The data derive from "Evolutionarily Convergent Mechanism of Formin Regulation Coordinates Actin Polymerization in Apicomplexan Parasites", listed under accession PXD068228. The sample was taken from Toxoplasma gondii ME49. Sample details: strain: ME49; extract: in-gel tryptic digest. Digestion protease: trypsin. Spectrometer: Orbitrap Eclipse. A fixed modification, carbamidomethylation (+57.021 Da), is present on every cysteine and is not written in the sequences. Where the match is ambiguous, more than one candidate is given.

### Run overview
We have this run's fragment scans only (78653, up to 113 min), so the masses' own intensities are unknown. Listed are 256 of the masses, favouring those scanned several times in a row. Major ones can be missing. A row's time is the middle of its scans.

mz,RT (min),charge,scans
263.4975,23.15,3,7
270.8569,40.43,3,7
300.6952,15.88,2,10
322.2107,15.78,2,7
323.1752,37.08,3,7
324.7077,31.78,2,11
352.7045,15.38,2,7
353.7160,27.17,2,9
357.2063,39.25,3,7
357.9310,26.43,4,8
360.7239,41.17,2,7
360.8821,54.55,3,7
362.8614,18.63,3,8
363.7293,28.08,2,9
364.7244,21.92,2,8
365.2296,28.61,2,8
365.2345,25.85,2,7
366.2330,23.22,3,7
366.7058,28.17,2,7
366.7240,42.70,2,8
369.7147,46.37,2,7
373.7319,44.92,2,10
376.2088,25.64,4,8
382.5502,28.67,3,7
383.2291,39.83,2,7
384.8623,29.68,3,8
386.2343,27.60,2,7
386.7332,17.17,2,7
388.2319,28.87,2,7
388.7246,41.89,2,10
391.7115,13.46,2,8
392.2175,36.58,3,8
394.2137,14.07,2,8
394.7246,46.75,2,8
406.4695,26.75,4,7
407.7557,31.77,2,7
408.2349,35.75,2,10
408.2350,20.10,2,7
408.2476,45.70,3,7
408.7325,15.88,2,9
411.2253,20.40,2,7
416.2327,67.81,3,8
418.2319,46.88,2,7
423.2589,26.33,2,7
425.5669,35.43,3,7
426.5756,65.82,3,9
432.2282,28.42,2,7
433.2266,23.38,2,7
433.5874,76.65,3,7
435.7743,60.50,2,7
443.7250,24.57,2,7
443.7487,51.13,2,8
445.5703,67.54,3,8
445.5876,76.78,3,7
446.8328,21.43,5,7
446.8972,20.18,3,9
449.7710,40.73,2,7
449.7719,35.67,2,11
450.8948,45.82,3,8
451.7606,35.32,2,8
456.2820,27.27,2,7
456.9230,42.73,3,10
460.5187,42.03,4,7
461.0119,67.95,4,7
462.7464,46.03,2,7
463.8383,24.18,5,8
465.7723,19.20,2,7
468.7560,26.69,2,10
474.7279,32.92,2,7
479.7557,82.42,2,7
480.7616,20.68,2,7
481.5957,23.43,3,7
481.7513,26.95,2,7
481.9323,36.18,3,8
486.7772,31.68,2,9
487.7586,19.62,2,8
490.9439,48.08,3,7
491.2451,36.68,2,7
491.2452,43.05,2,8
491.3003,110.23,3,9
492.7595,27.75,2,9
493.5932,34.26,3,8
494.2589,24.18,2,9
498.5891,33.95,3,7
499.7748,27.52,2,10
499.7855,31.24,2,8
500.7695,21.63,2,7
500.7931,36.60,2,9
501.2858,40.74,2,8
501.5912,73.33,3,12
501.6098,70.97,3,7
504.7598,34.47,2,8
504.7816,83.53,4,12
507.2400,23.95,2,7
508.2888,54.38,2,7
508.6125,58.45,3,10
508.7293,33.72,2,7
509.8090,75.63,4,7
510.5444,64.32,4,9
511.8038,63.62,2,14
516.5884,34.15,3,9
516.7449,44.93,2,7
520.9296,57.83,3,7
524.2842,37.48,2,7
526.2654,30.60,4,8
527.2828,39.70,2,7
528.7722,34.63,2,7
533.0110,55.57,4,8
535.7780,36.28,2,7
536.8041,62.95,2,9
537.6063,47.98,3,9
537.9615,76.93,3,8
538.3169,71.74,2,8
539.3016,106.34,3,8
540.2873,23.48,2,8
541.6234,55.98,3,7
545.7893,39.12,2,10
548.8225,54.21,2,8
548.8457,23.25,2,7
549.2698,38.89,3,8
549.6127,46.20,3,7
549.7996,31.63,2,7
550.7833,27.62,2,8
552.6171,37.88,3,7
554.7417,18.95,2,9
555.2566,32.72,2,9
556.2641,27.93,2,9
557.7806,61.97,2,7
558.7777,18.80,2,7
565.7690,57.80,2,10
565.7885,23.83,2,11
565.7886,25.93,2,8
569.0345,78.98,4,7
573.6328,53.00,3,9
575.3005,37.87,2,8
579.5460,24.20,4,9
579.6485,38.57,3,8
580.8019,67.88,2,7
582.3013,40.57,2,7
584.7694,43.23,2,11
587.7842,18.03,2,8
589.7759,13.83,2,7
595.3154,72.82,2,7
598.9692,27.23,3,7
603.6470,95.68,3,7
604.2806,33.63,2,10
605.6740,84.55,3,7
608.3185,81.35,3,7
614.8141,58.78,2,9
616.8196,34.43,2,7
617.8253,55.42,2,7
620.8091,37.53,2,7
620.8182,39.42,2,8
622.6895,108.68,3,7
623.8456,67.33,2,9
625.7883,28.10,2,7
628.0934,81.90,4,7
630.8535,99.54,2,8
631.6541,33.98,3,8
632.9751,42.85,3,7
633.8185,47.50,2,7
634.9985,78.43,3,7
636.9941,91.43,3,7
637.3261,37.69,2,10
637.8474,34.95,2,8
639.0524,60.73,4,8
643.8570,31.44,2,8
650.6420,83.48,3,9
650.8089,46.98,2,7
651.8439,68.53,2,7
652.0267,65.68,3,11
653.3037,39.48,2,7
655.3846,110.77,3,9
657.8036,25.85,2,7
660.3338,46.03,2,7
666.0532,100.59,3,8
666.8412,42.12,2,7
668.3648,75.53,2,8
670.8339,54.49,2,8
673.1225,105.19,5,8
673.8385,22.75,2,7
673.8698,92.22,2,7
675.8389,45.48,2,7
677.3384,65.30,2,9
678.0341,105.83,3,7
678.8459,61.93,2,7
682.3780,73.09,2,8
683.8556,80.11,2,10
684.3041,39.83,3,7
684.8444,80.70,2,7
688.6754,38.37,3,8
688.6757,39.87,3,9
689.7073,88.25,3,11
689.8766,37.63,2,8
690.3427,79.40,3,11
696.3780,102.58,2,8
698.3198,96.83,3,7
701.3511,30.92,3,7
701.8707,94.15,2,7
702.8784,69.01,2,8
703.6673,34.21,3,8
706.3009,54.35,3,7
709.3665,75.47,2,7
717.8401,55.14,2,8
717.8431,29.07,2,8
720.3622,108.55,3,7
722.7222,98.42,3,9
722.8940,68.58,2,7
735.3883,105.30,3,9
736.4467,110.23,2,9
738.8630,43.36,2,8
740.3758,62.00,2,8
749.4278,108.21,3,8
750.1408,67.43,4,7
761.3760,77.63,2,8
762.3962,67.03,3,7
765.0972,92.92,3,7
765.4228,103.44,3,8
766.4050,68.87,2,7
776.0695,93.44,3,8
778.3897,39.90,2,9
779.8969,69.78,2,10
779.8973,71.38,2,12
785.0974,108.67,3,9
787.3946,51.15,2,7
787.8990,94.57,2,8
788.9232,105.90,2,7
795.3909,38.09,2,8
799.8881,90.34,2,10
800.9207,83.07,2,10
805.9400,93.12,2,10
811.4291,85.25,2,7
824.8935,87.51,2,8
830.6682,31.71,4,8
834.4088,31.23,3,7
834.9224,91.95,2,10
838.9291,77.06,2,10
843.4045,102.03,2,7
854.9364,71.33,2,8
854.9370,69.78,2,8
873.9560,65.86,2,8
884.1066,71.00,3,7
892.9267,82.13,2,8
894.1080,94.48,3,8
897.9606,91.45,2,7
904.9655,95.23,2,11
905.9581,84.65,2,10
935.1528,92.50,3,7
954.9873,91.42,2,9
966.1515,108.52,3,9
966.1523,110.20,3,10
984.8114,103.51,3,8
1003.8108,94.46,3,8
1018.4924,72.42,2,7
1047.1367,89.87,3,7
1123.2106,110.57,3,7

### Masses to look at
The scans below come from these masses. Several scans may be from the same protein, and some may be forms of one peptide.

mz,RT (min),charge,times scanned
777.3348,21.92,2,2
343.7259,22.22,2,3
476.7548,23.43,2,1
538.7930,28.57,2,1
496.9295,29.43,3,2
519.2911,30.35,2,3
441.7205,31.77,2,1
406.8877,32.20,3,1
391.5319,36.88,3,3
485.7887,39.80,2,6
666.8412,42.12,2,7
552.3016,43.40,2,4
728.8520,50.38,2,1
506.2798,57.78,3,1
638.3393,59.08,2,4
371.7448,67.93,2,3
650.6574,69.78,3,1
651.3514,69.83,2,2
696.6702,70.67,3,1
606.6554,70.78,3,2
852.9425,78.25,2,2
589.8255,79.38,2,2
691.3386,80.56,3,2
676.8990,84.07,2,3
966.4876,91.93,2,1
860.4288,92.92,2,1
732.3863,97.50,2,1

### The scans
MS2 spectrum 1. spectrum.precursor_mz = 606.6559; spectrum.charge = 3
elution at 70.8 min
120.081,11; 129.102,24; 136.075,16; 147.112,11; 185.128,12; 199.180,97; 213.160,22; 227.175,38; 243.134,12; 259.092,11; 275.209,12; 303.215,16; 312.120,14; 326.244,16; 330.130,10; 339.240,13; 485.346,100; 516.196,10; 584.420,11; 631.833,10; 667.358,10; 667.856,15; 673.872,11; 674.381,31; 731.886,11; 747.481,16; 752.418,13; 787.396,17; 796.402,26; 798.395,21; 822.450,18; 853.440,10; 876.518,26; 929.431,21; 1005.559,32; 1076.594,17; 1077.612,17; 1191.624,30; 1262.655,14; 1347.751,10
Identified fragments:
147.112  y1
275.209  y2
485.346  y4
584.420  y5
747.481  y6
876.518  y7
1005.559  y8
1076.594  y9
1191.624  y10
1262.655  y11
631.833  y11^2
667.358  y12^2
731.886  y13^2
796.402  y14^2
227.175  b2
129.102  y1-H2O
787.396  y14-H2O^2
199.180  a2
243.134  internal LE
259.092  internal EE
312.120  internal EEA-H2O
330.130  internal EEA
339.240  internal PLK
136.075  immonium Y
667.856  y12^2 13C
Match: LLEEAADAEEYVPLKK
Probability: 0.99
Source protein: RNA helicase (TGME49_210360, A0A125YWJ2)

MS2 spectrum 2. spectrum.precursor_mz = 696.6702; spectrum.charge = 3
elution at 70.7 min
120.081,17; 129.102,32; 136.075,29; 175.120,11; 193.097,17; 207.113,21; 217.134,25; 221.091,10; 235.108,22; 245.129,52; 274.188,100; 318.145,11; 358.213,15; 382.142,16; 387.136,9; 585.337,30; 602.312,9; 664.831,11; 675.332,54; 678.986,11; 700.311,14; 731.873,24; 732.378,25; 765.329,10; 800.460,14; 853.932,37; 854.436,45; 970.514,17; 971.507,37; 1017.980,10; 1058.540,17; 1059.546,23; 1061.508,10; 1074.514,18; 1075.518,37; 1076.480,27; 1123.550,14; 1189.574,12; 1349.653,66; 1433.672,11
Identified fragments:
175.120  y1
274.188  y2
585.337  y5
800.460  y7
1123.550  y9
1349.653  y11
675.332  y11^2
731.873  y12^2
853.932  y14^2
235.108  b2
382.142  b3
318.145  b3-CH4SO
207.113  a2
217.134  internal PF-CO
245.129  internal PF
358.213  internal PFL
387.136  internal PEC
765.329  internal PECYSK
120.081  immonium F
136.075  immonium Y
732.378  y12^2 13C
854.436  y14^2 13C
Match: AYM[Oxidation]PFLPECYSKPVDVR
Probability: 0.99
Source protein: Uncharacterized protein (TGME49_211030, A0A125YG59)

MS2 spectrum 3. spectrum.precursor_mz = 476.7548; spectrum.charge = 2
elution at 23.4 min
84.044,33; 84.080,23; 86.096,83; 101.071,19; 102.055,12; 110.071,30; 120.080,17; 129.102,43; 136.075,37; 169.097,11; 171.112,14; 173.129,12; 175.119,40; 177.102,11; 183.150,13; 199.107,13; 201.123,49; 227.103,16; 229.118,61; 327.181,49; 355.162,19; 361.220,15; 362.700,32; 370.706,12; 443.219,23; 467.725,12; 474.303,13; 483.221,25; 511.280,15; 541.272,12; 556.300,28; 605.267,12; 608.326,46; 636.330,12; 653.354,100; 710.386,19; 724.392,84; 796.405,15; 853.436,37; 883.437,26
Identified fragments:
175.119  y1
443.219  y3
556.300  y4
653.354  y5
327.181  y5^2
724.392  y6
362.700  y6^2
853.436  y7
229.118  b2
636.330  y5-NH3
201.123  a2
169.097  internal AP
84.044  immonium E-H2O
86.096  immonium L/I
102.055  immonium E
110.071  immonium H
Match: VEAPLHMR
Probability: 0.99
Source protein: Uncharacterized protein (TGME49_211030, A0A125YG59)

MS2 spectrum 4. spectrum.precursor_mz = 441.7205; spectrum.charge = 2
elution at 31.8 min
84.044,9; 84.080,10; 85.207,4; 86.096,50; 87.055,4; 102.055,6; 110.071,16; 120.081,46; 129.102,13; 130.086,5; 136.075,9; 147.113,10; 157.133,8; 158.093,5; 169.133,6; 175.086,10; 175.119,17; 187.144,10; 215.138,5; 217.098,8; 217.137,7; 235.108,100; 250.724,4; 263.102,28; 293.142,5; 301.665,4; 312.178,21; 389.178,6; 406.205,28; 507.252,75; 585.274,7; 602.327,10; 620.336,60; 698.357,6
Identified fragments:
175.119  y1
406.205  y4
507.252  y5
620.336  y6
263.102  b2
158.093  y1-NH3
389.178  y4-NH3
602.327  y6-H2O
301.665  y6-H2O^2
235.108  a2
187.144  internal LT-CO
215.138  internal LT
86.096  immonium L/I
120.081  immonium F
Match: DFLTSGSR
Probability: 0.99
Source protein: RNA helicase (TGME49_210360, A0A125YWJ2)

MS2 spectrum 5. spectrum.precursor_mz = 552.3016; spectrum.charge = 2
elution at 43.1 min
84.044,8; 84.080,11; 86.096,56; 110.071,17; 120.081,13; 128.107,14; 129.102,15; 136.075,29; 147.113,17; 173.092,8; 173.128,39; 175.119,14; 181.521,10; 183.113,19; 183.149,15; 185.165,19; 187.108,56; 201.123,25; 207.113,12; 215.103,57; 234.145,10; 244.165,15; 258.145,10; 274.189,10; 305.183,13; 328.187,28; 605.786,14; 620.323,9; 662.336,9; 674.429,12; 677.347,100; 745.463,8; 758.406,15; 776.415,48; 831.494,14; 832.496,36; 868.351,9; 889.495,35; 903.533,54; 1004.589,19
Identified fragments:
147.113  y1
234.145  y2
305.183  y3
620.323  y6
677.347  y7
776.415  y8
889.495  y9
215.103  b2
328.187  b3
129.102  y1-H2O
758.406  y8-H2O
187.108  a2
258.145  internal VGT
84.080  immonium K-NH3
86.096  immonium L/I
Match: DVLVGTDVASK
Probability: 0.99
Source protein: RNA helicase (TGME49_210360, A0A125YWJ2)

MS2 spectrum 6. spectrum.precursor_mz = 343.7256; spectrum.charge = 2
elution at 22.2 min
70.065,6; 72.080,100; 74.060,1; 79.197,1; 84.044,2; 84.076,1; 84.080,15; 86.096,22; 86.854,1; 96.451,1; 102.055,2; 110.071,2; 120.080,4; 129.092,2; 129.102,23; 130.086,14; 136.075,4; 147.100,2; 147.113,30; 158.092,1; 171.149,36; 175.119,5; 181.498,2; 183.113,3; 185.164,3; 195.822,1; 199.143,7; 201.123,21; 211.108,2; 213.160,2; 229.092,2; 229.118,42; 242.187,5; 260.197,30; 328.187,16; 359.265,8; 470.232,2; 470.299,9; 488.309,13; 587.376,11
Identified fragments: -
Match: no peptide assigned

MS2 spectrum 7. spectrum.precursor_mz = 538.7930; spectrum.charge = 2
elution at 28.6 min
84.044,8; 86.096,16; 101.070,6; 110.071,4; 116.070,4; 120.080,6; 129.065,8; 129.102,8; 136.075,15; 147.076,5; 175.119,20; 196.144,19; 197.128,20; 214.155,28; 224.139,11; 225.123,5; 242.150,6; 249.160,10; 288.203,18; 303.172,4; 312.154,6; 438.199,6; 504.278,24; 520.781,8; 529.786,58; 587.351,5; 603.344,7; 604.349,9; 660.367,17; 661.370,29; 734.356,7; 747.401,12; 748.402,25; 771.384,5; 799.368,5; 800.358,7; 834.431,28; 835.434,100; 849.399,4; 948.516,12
Identified fragments:
748.402  y6
835.434  y7
948.516  y8
242.150  b2
129.102  y1-H2O
224.139  b2-H2O
225.123  b2-NH3
312.154  b3-NH3
101.070  a1
214.155  a2
529.786  prec-H2O^2
84.044  immonium Q-NH3
86.096  immonium L/I
Match: QLSTVSQWK
Probability: 0.50
Source protein: Uncharacterized protein (TGME49_225745, S8GF57), if the peptide is right

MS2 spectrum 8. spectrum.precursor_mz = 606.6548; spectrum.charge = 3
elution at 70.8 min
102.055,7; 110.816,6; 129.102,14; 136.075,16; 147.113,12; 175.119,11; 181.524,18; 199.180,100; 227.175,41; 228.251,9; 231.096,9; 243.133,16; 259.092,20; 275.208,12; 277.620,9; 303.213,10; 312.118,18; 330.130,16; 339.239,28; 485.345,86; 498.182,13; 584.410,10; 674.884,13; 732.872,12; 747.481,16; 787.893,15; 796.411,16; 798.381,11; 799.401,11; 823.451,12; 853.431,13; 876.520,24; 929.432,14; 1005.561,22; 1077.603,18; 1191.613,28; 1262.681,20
The same precursor as scan 1 and at about the same time. Recurring here: scan 1's y1, y2, y4, y5, y6, y7, y8 and y10.
Identified fragments:
147.113  y1
275.208  y2
485.345  y4
584.410  y5
747.481  y6
876.520  y7
1005.561  y8
1191.613  y10
227.175  b2
129.102  y1-H2O
787.893  y14-NH3^2
199.180  a2
231.096  internal EE-CO
243.133  internal LE
259.092  internal EE
312.118  internal EEA-H2O
330.130  internal EEA
339.239  internal PLK
102.055  immonium E
136.075  immonium Y
Match: LLEEAADAEEYVPLKK
Probability: 0.99
Source protein: RNA helicase (TGME49_210360, A0A125YWJ2)

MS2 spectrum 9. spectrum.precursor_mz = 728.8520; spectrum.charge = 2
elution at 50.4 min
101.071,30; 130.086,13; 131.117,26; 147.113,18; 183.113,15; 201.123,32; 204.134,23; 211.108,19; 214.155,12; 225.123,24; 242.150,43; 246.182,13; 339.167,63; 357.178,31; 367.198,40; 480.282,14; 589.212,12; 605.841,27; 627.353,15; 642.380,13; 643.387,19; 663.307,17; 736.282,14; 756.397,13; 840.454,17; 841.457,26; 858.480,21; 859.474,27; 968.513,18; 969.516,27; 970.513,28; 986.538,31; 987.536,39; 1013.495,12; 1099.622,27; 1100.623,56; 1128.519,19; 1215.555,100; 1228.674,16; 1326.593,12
Identified fragments:
147.113  y1
204.134  y2
367.198  y3
480.282  y4
627.353  y5
756.397  y6
1013.495  y8
1128.519  y9
1215.555  y10
242.150  b2
130.086  y1-NH3
1326.593  y11-NH3
663.307  y11-H2O^2
225.123  b2-NH3
214.155  a2
101.071  immonium Q
Match: IQSDEQEFIYGK
Probability: 0.99
Source protein: Uncharacterized protein (TGME49_211030, A0A125YG59)

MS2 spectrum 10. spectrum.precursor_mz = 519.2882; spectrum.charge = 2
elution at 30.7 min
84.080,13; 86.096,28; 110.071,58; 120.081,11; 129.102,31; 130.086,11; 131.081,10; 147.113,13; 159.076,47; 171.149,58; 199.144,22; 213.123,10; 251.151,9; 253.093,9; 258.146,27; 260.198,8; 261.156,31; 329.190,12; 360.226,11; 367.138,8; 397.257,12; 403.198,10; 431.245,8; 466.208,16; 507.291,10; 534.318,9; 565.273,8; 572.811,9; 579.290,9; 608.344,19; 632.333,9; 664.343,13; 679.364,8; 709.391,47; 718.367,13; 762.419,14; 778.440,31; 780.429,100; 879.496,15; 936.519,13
Identified fragments:
147.113  y1
261.156  y2
360.226  y3
507.291  y4
608.344  y5
709.391  y6
780.429  y7
879.496  y8
936.519  y9
159.076  b2
258.146  b3
129.102  y1-H2O
130.086  y1-NH3
762.419  y7-H2O
431.245  y8-H2O^2
131.081  a2
84.080  immonium K-NH3
120.081  immonium F
Match: TGVATTFVNK
Probability: 0.90
Source protein: RNA helicase (TGME49_210360, A0A125YWJ2)

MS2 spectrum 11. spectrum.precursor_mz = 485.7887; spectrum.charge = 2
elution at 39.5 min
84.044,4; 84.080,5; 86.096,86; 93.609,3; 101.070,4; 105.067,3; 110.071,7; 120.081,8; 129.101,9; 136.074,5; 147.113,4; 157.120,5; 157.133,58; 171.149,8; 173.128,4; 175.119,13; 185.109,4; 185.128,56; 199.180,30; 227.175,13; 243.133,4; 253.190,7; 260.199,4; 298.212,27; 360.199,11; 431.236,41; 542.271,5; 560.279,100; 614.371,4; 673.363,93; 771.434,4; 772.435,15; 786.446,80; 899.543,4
Identified fragments:
175.119  y1
360.199  y3
431.236  y4
560.279  y5
673.363  y6
786.446  y7
185.128  b2
298.212  b3
542.271  y5-H2O
157.133  a2
199.180  internal LL-CO
227.175  internal LL
243.133  internal IE
84.044  immonium E-H2O
86.096  immonium L/I
101.070  immonium Q
Match: ALLIEAGQR
Probability: 0.99
Source protein: RNA helicase (TGME49_210360, A0A125YWJ2)

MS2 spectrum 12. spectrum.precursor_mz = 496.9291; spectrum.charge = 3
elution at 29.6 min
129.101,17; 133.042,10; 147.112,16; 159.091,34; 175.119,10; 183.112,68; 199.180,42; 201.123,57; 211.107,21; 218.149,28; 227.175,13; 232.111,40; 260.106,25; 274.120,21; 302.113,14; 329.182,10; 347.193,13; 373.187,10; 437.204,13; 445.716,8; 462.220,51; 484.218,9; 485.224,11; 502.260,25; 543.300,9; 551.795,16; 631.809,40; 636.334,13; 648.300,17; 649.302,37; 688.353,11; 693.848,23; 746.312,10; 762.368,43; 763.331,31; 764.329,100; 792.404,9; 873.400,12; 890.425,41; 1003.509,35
Identified fragments:
175.119  y1
762.368  y6
890.425  y7
445.716  y7^2
1003.509  y8
502.260  y8^2
551.795  y9^2
631.809  y10^2
688.353  y11^2
227.175  b2
873.400  y7-NH3
437.204  y7-NH3^2
199.180  a2
373.187  internal LCV
133.042  immonium C(cam)
Match: LLCVIQGQNCKR
Probability: 0.99
Source protein: Uncharacterized protein (TGME49_211030, A0A125YG59)

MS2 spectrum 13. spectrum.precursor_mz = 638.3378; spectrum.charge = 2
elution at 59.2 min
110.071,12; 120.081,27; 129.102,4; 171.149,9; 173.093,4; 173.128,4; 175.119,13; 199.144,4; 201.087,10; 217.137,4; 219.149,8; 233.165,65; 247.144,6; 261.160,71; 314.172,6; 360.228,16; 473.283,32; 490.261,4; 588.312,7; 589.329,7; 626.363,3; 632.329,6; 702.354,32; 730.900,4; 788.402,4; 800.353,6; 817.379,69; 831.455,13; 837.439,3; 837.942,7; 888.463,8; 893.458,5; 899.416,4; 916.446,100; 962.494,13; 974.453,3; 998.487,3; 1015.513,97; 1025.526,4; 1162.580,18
Identified fragments:
175.119  y1
473.283  y4
588.312  y5
702.354  y6
817.379  y7
916.446  y8
1015.513  y9
1162.580  y10
261.160  b2
360.228  b3
800.353  y7-NH3
899.416  y8-NH3
998.487  y9-NH3
233.165  a2
171.149  internal VV-CO
199.144  internal VV
219.149  internal FV-CO
247.144  internal FV
120.081  immonium F
Match: IFVVDNDGLQR
Probability: 0.99
Source protein: Uncharacterized protein (TGME49_211030, A0A125YG59)
Further peaks fit a co-eluting peptide: AEIMEIVQQSK (2+, m/z 638.33): b2 201.087, b3 314.172, y4 490.261, y5 589.329, y7 831.455, y8 962.494

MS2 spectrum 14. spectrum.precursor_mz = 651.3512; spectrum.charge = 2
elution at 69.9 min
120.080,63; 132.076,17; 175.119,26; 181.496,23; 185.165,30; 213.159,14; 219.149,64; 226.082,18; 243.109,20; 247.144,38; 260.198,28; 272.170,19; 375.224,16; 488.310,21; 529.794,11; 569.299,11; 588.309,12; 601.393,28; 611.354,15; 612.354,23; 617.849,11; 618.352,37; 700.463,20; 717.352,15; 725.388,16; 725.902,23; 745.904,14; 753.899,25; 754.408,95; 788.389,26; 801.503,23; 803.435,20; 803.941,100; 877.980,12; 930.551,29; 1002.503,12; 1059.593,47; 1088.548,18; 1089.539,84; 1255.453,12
Identified fragments:
260.198  y2
375.224  y3
488.310  y4
601.393  y5
700.463  y6
801.503  y7
930.551  y8
1059.593  y9
243.109  b2
226.082  b2-NH3
Match: NQEETVLLDLK
Probability: 0.99
Source protein: RNA helicase (TGME49_210360, A0A125YWJ2)

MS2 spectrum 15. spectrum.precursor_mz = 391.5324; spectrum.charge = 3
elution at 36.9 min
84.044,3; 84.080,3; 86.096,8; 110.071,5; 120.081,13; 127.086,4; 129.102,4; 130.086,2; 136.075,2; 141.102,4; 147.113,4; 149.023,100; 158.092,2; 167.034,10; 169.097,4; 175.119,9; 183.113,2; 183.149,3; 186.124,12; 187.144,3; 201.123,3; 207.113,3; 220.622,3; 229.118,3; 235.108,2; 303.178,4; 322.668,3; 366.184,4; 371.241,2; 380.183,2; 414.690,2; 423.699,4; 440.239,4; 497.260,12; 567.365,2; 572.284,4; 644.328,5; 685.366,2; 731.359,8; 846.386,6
Identified fragments:
175.119  y1
303.178  y2
440.239  y3
220.622  y3^2
497.260  y4
644.328  y5
322.668  y5^2
731.359  y6
366.184  y6^2
846.386  y7
423.699  y7^2
158.092  y1-NH3
414.690  y7-H2O^2
186.124  a2
84.044  immonium Q-NH3
86.096  immonium L/I
110.071  immonium H
120.081  immonium F
Match: NVLDSFGHQR
Probability: 0.99
Source protein: RNA helicase (TGME49_210360, A0A125YWJ2)

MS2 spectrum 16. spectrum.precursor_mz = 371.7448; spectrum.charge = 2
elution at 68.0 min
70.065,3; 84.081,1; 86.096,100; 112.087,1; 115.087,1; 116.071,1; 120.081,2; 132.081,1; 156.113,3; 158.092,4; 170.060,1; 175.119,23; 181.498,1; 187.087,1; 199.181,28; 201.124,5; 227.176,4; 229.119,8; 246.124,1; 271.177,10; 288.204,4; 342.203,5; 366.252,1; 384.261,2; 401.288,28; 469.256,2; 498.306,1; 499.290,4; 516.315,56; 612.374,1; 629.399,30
Identified fragments:
516.315  y5
629.399  y6
227.176  b2
498.306  y5-H2O
499.290  y5-NH3
612.374  y6-NH3
199.181  a2
201.124  internal IS
70.065  immonium P
84.081  immonium K-NH3
86.096  immonium L/I
Match: LISGKPK
Probability: 0.65
Source protein: Uncharacterized protein (TGME49_225745, S8GF57), if the peptide is right

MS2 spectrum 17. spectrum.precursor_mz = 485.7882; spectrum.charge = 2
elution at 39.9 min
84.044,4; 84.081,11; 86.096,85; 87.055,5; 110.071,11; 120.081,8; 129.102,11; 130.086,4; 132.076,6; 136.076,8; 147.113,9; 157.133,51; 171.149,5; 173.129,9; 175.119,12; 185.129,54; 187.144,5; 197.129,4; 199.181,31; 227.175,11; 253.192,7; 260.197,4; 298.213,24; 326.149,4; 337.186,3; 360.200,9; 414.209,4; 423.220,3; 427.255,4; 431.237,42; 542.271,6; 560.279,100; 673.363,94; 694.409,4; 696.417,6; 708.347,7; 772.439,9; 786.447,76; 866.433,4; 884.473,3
Same precursor as scan 11 and at about the same time. Recurring here: scan 11's b2, b3, y1, y3, y4, y5, y6 and y7.
Identified fragments:
175.119  y1
360.200  y3
431.237  y4
560.279  y5
673.363  y6
337.186  y6^2
786.447  y7
185.129  b2
298.213  b3
414.209  y4-NH3
542.271  y5-H2O
157.133  a2
199.181  internal LL-CO
227.175  internal LL
427.255  internal LIEA
84.044  immonium E-H2O
86.096  immonium L/I
Match: ALLIEAGQR
Probability: 0.99
Source protein: RNA helicase (TGME49_210360, A0A125YWJ2)

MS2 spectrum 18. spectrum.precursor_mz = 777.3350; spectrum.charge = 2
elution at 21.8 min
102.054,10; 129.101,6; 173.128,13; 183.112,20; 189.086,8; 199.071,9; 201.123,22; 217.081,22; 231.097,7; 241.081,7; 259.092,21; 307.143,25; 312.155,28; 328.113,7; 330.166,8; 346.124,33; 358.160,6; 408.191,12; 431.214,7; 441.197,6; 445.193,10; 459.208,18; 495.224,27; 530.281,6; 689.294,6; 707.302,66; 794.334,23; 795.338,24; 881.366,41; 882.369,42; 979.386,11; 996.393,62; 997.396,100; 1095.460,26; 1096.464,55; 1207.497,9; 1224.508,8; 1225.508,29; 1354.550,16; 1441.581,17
Identified fragments:
307.143  y2
408.191  y3
495.224  y4
707.302  y6
794.334  y7
881.366  y8
996.393  y9
1095.460  y10
1224.508  y11
201.123  b2
330.166  b3
459.208  b4
129.101  y1-H2O
689.294  y6-H2O
183.112  b2-H2O
312.155  b3-H2O
441.197  b4-H2O
173.128  a2
431.214  a4
189.086  internal ST
199.071  internal SE-H2O
217.081  internal SE
231.097  internal EE-CO
241.081  internal EE-H2O
259.092  internal EE
328.113  internal SEE-H2O
346.124  internal SEE
358.160  internal EEV
445.193  internal SEEV
102.054  immonium E
882.369  y8 13C
Match: LSEEVDSSPDSTCK
Probability: 0.99
Source protein: Uncharacterized protein (TGME49_211030, A0A125YG59)

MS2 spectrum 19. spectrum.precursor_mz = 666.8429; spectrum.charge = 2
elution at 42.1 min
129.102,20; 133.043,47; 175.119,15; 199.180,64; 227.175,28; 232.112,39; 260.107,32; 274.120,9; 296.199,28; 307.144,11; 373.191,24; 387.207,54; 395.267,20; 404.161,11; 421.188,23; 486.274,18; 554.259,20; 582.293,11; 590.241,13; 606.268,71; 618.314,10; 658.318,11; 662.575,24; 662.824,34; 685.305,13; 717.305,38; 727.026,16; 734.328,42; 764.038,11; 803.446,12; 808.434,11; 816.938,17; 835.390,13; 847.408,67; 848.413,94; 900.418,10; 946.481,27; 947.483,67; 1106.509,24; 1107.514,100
Relative to scan 12, this peptide measures about 156.09 Da lighter. The peaks in common include scan 12's b2. Moved by the same mass: scan 12's y6 to 606.268 (y5 here), y7 to 734.328 (y6 here), y8 to 847.408 (y7 here).
Identified fragments:
307.144  y2
421.188  y3
606.268  y5
734.328  y6
847.408  y7
946.481  y8
1106.509  y9
227.175  b2
387.207  b3
486.274  b4
129.102  y1-H2O
404.161  y3-NH3
717.305  y6-NH3
199.180  a2
232.112  internal CV-CO
260.107  internal CV
274.120  internal LC
373.191  internal LCV
133.043  immonium C(cam)
Match: LLCVIQGQNCK
Probability: 0.99
Source protein: Uncharacterized protein (TGME49_211030, A0A125YG59)

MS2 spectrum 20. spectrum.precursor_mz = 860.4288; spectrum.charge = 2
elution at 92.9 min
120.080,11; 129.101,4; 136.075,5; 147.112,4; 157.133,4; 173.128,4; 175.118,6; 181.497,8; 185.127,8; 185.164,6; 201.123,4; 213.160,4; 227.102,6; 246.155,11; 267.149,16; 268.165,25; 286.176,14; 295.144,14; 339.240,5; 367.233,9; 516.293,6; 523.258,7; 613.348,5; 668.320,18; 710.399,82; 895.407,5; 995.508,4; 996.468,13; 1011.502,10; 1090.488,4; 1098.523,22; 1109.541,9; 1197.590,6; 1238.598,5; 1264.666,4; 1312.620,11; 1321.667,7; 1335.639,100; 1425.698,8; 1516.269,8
Identified fragments:
175.118  y1
516.293  y4
613.348  y5
710.399  y6
1011.502  y9
1098.523  y10
1197.590  y11
1312.620  y12
1425.698  y13
295.144  b2
523.258  b4
895.407  b8
267.149  a2
120.080  immonium F
Match: FFIDVSGEDPPPPFR
Probability: 0.90
Source protein: RNA helicase (TGME49_210360, A0A125YWJ2)

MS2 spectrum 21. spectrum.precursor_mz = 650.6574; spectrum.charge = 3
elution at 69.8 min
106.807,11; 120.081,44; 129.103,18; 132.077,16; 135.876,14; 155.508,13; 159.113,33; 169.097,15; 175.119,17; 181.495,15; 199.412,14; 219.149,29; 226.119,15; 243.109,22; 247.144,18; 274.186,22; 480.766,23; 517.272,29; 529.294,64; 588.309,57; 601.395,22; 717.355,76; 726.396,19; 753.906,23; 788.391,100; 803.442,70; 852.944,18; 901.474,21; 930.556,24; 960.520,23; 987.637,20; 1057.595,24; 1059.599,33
Identified fragments:
175.119  y1
274.186  y2
517.272  y4
588.309  y5
717.355  y6
788.391  y7
901.474  y8
Match: LPDKYAEMTLAEANEVR
Probability: 0.90
Source protein: RNA helicase (TGME49_210360, A0A125YWJ2)

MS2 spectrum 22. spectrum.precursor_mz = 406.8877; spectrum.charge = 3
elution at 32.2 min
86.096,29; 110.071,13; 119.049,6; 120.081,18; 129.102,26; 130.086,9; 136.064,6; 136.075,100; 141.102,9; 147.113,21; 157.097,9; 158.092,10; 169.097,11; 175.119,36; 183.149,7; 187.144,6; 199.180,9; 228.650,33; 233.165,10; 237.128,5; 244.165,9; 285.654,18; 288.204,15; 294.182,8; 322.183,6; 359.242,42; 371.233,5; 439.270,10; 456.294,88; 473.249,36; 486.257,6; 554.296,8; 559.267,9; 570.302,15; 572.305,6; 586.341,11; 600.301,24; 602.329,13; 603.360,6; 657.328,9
Identified fragments:
175.119  y1
288.204  y2
359.242  y3
456.294  y4
228.650  y4^2
371.233  b3
486.257  b4
600.301  b6
158.092  y1-NH3
439.270  y4-NH3
602.329  y5-NH3
572.305  a6
141.102  internal PA-CO
169.097  internal PA
86.096  immonium L/I
136.075  immonium Y
Match: KLEDGGYPALR
Probability: 0.99
Source protein: RNA helicase (TGME49_210360, A0A125YWJ2)

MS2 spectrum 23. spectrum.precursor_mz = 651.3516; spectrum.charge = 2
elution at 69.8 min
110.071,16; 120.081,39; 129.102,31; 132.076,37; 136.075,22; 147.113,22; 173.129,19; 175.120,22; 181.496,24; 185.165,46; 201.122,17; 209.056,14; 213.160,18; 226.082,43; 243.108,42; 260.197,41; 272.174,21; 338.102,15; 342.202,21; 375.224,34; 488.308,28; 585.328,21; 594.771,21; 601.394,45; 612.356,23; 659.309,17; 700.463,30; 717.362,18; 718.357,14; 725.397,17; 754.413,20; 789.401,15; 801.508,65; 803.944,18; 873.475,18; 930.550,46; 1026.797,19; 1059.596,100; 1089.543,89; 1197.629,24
The same precursor as scan 14 and at about the same time. Shared peaks include that scan's y2, y3, y4, y5, y6, y7, y8 and y9.
Identified fragments:
147.113  y1
260.197  y2
375.224  y3
488.308  y4
601.394  y5
700.463  y6
801.508  y7
930.550  y8
1059.596  y9
243.108  b2
129.102  y1-H2O
585.328  y10-H2O^2
226.082  b2-NH3
173.129  internal TV-CO
185.165  internal VL-CO
201.122  internal TV
213.160  internal VL
342.202  internal LLD
Match: NQEETVLLDLK
Probability: 0.99
Source protein: RNA helicase (TGME49_210360, A0A125YWJ2)

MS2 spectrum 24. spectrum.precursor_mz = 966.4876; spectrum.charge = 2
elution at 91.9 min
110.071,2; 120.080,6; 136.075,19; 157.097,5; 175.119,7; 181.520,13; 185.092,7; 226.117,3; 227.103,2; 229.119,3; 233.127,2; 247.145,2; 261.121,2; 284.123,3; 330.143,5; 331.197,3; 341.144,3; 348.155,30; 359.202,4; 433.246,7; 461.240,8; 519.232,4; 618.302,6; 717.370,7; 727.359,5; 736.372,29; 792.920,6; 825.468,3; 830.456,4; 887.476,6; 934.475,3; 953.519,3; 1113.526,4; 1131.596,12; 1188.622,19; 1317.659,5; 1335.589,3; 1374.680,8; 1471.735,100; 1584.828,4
Identified fragments:
175.119  y1
359.202  y3
519.232  y4
618.302  y5
717.370  y6
830.456  y7
887.476  y8
1131.596  y10
1188.622  y11
1317.659  y12
1374.680  y13
1471.735  y14
736.372  y14^2
1584.828  y15
792.920  y15^2
185.092  b2
348.155  b3
461.240  b4
727.359  y14-H2O^2
330.143  b3-H2O
157.097  a2
433.246  a4
233.127  internal PY-CO
261.121  internal PY
284.123  internal PGE
341.144  internal PGEG
120.080  immonium F
136.075  immonium Y
Match: SPYLPGEGPFGLVVCPSR
Probability: 0.99
Source protein: RNA helicase (TGME49_210360, A0A125YWJ2)

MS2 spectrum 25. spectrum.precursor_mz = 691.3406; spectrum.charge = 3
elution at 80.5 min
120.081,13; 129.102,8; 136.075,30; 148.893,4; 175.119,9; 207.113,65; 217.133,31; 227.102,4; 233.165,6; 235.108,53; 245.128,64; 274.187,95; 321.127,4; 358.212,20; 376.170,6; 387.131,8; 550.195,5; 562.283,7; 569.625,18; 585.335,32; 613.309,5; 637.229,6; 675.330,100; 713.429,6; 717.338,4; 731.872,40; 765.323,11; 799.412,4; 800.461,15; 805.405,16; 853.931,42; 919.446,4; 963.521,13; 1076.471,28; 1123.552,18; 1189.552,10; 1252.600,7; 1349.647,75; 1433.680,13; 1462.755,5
Against scan 2, the neutral mass is about 15.99 Da lighter. Shared peaks include that scan's y2, y5, y7, y9, y11, y11^2, y12^2 and y14^2.
Identified fragments:
175.119  y1
274.187  y2
585.335  y5
713.429  y6
800.461  y7
963.521  y8
1123.552  y9
562.283  y9^2
1252.600  y10
1349.647  y11
675.330  y11^2
731.872  y12^2
805.405  y13^2
853.931  y14^2
569.625  y14^3
919.446  y15^2
235.108  b2
207.113  a2
217.133  internal PF-CO
227.102  internal PE
245.128  internal PF
358.212  internal PFL
376.170  internal MPF
387.131  internal PEC
550.195  internal PECY
637.229  internal PECYS
765.323  internal PECYSK
120.081  immonium F
136.075  immonium Y
Match: AYMPFLPECYSKPVDVR
Probability: 0.99
Source protein: Uncharacterized protein (TGME49_211030, A0A125YG59)

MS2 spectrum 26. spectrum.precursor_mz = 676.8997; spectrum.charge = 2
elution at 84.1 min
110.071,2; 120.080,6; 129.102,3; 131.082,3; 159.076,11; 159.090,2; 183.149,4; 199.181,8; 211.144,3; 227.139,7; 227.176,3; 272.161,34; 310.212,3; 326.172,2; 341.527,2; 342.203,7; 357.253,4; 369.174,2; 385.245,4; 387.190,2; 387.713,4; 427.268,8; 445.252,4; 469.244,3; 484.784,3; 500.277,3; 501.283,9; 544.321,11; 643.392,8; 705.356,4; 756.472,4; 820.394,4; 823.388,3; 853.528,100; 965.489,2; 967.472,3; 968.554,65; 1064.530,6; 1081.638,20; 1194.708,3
Identified fragments:
445.252  y4
544.321  y5
643.392  y6
756.472  y7
853.528  y8
427.268  y8^2
968.554  y9
484.784  y9^2
1081.638  y10
159.076  b2
272.161  b3
385.245  b4
500.277  b5
131.082  a2
357.253  a4
183.149  internal PL-CO
199.181  internal LI-CO
211.144  internal PL
227.176  internal LI
310.212  internal PLV
326.172  internal IDP
342.203  internal LID
Match: SALIDPLVVNVGR
Probability: 0.99
Source protein: RNA helicase (TGME49_210360, A0A125YWJ2)

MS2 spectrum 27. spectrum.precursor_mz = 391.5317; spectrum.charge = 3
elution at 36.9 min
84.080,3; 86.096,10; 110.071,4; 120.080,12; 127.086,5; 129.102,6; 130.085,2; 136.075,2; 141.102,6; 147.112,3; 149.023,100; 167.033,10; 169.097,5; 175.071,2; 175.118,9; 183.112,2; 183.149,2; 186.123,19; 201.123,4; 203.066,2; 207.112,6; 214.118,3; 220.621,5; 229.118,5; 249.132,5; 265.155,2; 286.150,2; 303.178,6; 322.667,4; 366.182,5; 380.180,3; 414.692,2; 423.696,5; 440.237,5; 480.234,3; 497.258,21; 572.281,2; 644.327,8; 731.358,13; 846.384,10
The same precursor as scan 15 and at about the same time. The peaks in common include that scan's y3^2, y4, y5, y5^2, y6, y6^2, y7 and y7^2.
Identified fragments:
175.118  y1
303.178  y2
440.237  y3
220.621  y3^2
497.258  y4
249.132  y4^2
644.327  y5
322.667  y5^2
731.358  y6
366.182  y6^2
846.384  y7
423.696  y7^2
480.234  y8^2
214.118  b2
286.150  y2-NH3
414.692  y7-H2O^2
186.123  a2
175.071  internal DS-CO
201.123  internal LD-CO
203.066  internal DS
229.118  internal LD
86.096  immonium L/I
110.071  immonium H
120.080  immonium F
Match: NVLDSFGHQR
Probability: 0.99
Source protein: RNA helicase (TGME49_210360, A0A125YWJ2)

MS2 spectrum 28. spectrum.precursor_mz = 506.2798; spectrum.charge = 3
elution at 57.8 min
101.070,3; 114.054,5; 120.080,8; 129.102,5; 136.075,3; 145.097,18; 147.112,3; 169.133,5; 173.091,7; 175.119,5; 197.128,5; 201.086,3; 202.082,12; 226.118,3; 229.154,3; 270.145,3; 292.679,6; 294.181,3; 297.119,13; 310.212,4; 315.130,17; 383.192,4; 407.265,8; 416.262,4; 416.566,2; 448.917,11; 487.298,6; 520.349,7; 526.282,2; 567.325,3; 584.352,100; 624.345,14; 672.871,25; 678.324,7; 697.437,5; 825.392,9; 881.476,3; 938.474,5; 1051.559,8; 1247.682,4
Identified fragments:
147.112  y1
678.324  y5
825.392  y6
938.474  y7
1051.559  y8
526.282  y8^2
1247.682  y10
624.345  y10^2
416.566  y10^3
672.871  y11^2
448.917  y11^3
173.091  b2
270.145  b3
129.102  y1-H2O
145.097  a2
294.181  internal PPV
310.212  internal PVL
407.265  internal PPVL
520.349  internal PPVLI
120.080  immonium F
Match: TAPPVLIFCENKK
Probability: 0.99
Source protein: RNA helicase (TGME49_210360, A0A125YWJ2)

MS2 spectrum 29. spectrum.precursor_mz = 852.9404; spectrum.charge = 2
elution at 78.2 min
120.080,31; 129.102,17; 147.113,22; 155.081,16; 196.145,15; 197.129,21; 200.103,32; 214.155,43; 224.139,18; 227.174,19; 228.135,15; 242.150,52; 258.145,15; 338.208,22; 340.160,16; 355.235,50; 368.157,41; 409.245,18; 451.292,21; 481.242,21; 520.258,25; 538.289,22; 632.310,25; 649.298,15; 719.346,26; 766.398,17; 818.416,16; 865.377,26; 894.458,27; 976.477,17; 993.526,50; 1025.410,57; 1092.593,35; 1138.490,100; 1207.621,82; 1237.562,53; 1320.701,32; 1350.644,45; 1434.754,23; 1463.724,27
Identified fragments:
147.113  y1
409.245  y3
538.289  y4
766.398  y6
894.458  y7
993.526  y8
1092.593  y9
1207.621  y10
1320.701  y11
1434.754  y12
200.103  b3
129.102  y1-H2O
368.157  b5-NH3
481.242  b6-NH3
Match: AGAANLDVVQEVEYVK
Probability: 0.99
Source protein: RNA helicase (TGME49_210360, A0A125YWJ2)

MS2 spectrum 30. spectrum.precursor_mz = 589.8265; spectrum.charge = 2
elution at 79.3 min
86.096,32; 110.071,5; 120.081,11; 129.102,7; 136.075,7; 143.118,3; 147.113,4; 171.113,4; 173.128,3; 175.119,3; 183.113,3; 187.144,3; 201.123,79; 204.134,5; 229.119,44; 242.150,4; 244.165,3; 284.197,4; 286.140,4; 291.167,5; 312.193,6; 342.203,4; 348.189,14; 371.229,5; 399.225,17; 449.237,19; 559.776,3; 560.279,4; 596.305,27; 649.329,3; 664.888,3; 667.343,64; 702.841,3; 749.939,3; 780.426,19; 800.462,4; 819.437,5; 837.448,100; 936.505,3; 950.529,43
Identified fragments:
147.113  y1
204.134  y2
291.167  y3
348.189  y4
449.237  y5
596.305  y6
667.343  y7
780.426  y8
837.448  y9
950.529  y10
229.119  b2
342.203  b3
399.225  b4
129.102  y1-H2O
649.329  y7-H2O
819.437  y9-H2O
201.123  a2
371.229  a4
143.118  internal IG-CO
171.113  internal IG
242.150  internal GIA
284.197  internal IIG
86.096  immonium L/I
120.081  immonium F
Match: DIIGIAFTGSGK
Probability: 0.99
Source protein: RNA helicase (TGME49_210360, A0A125YWJ2)

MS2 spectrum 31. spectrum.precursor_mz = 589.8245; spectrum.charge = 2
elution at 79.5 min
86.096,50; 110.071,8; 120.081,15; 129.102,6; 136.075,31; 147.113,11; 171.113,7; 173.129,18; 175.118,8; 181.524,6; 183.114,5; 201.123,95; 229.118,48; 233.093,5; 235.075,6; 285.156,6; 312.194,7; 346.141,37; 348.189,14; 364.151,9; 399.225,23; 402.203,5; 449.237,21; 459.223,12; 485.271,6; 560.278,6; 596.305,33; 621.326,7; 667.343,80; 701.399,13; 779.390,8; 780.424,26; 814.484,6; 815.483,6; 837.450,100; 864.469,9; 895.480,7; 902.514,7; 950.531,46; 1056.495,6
Same precursor as scan 30 and at about the same time. Recurring here: that scan's y1, y4, y5, y6, y7, y8, y9 and y10.
Identified fragments:
147.113  y1
348.189  y4
449.237  y5
596.305  y6
667.343  y7
780.424  y8
837.450  y9
950.531  y10
229.118  b2
399.225  b4
129.102  y1-H2O
201.123  a2
171.113  internal IG
86.096  immonium L/I
120.081  immonium F
Match: DIIGIAFTGSGK
Probability: 0.99
Source protein: RNA helicase (TGME49_210360, A0A125YWJ2)

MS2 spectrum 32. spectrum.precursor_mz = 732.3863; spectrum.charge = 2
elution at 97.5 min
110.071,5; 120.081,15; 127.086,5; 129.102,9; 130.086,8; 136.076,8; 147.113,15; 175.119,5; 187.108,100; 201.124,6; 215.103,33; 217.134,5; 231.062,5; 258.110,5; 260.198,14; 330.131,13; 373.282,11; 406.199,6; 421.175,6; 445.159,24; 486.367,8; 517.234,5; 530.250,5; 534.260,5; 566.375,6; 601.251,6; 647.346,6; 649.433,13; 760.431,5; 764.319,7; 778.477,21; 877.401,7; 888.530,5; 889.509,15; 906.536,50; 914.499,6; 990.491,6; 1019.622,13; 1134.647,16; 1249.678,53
Identified fragments:
147.113  y1
260.198  y2
373.282  y3
486.367  y4
649.433  y5
778.477  y6
906.536  y7
1019.622  y8
1134.647  y9
1249.678  y10
215.103  b2
330.131  b3
445.159  b4
129.102  y1-H2O
130.086  y1-NH3
888.530  y7-H2O
889.509  y7-NH3
187.108  a2
231.062  internal DD
258.110  internal QE
406.199  internal EYL
421.175  internal QEY
534.260  internal IQEY
136.076  immonium Y
Match: DVDDIQEYLLLK
Probability: 0.99
Source protein: RNA helicase (TGME49_210360, A0A125YWJ2)

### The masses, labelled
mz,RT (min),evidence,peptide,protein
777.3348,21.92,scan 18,LSEEVDSSPDSTCK,Uncharacterized protein (A0A125YG59)
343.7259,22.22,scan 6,unknown,-
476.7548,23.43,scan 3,VEAPLHMR,Uncharacterized protein (A0A125YG59)
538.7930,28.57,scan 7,QLSTVSQWK (uncertain),"Uncharacterized protein (S8GF57), if the peptide is right"
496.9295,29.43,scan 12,LLCVIQGQNCKR,Uncharacterized protein (A0A125YG59)
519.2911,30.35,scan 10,TGVATTFVNK,RNA helicase (A0A125YWJ2)
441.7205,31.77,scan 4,DFLTSGSR,RNA helicase (A0A125YWJ2)
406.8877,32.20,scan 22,KLEDGGYPALR,RNA helicase (A0A125YWJ2)
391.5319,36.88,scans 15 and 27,NVLDSFGHQR,RNA helicase (A0A125YWJ2)
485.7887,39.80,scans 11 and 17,ALLIEAGQR,RNA helicase (A0A125YWJ2)
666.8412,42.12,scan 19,LLCVIQGQNCK,Uncharacterized protein (A0A125YG59)
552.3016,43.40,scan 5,DVLVGTDVASK,RNA helicase (A0A125YWJ2)
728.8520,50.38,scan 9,IQSDEQEFIYGK,Uncharacterized protein (A0A125YG59)
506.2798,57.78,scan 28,TAPPVLIFCENKK,RNA helicase (A0A125YWJ2)
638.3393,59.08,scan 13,IFVVDNDGLQR,Uncharacterized protein (A0A125YG59)
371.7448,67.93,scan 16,LISGKPK (uncertain),"Uncharacterized protein (S8GF57), if the peptide is right"
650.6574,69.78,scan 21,LPDKYAEMTLAEANEVR,RNA helicase (A0A125YWJ2)
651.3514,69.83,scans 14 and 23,NQEETVLLDLK,RNA helicase (A0A125YWJ2)
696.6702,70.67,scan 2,AYM[Oxidation]PFLPECYSKPVDVR,Uncharacterized protein (A0A125YG59)
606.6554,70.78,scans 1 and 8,LLEEAADAEEYVPLKK,RNA helicase (A0A125YWJ2)
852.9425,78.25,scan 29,AGAANLDVVQEVEYVK,RNA helicase (A0A125YWJ2)
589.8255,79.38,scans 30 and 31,DIIGIAFTGSGK,RNA helicase (A0A125YWJ2)
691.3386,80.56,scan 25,AYMPFLPECYSKPVDVR,Uncharacterized protein (A0A125YG59)
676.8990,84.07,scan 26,SALIDPLVVNVGR,RNA helicase (A0A125YWJ2)
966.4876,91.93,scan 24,SPYLPGEGPFGLVVCPSR,RNA helicase (A0A125YWJ2)
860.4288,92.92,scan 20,FFIDVSGEDPPPPFR,RNA helicase (A0A125YWJ2)
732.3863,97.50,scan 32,DVDDIQEYLLLK,RNA helicase (A0A125YWJ2)

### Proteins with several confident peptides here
- Scans 1, 4, 5, 8, 10, 11, 14, 15, 17, 20, 21, 22, 23, 24, 26, 27, 28, 29, 30, 31 and 32: 16 peptides of RNA helicase (TGME49_210360, A0A125YWJ2). These scans cover residues 41-56, 175-191, 194-208, 247-258, 277-294, 310-320, 387-396, 415-443, 458-482, 511-521, 556-585 and 639-646 of its 657 residues.
- Scans 2, 3, 9, 12, 13, 18, 19 and 25: 7 peptides of Uncharacterized protein (TGME49_211030, A0A125YG59). These scans cover residues 21-31, 38-45, 68-79, 97-122 and 125-141 of its 191 residues.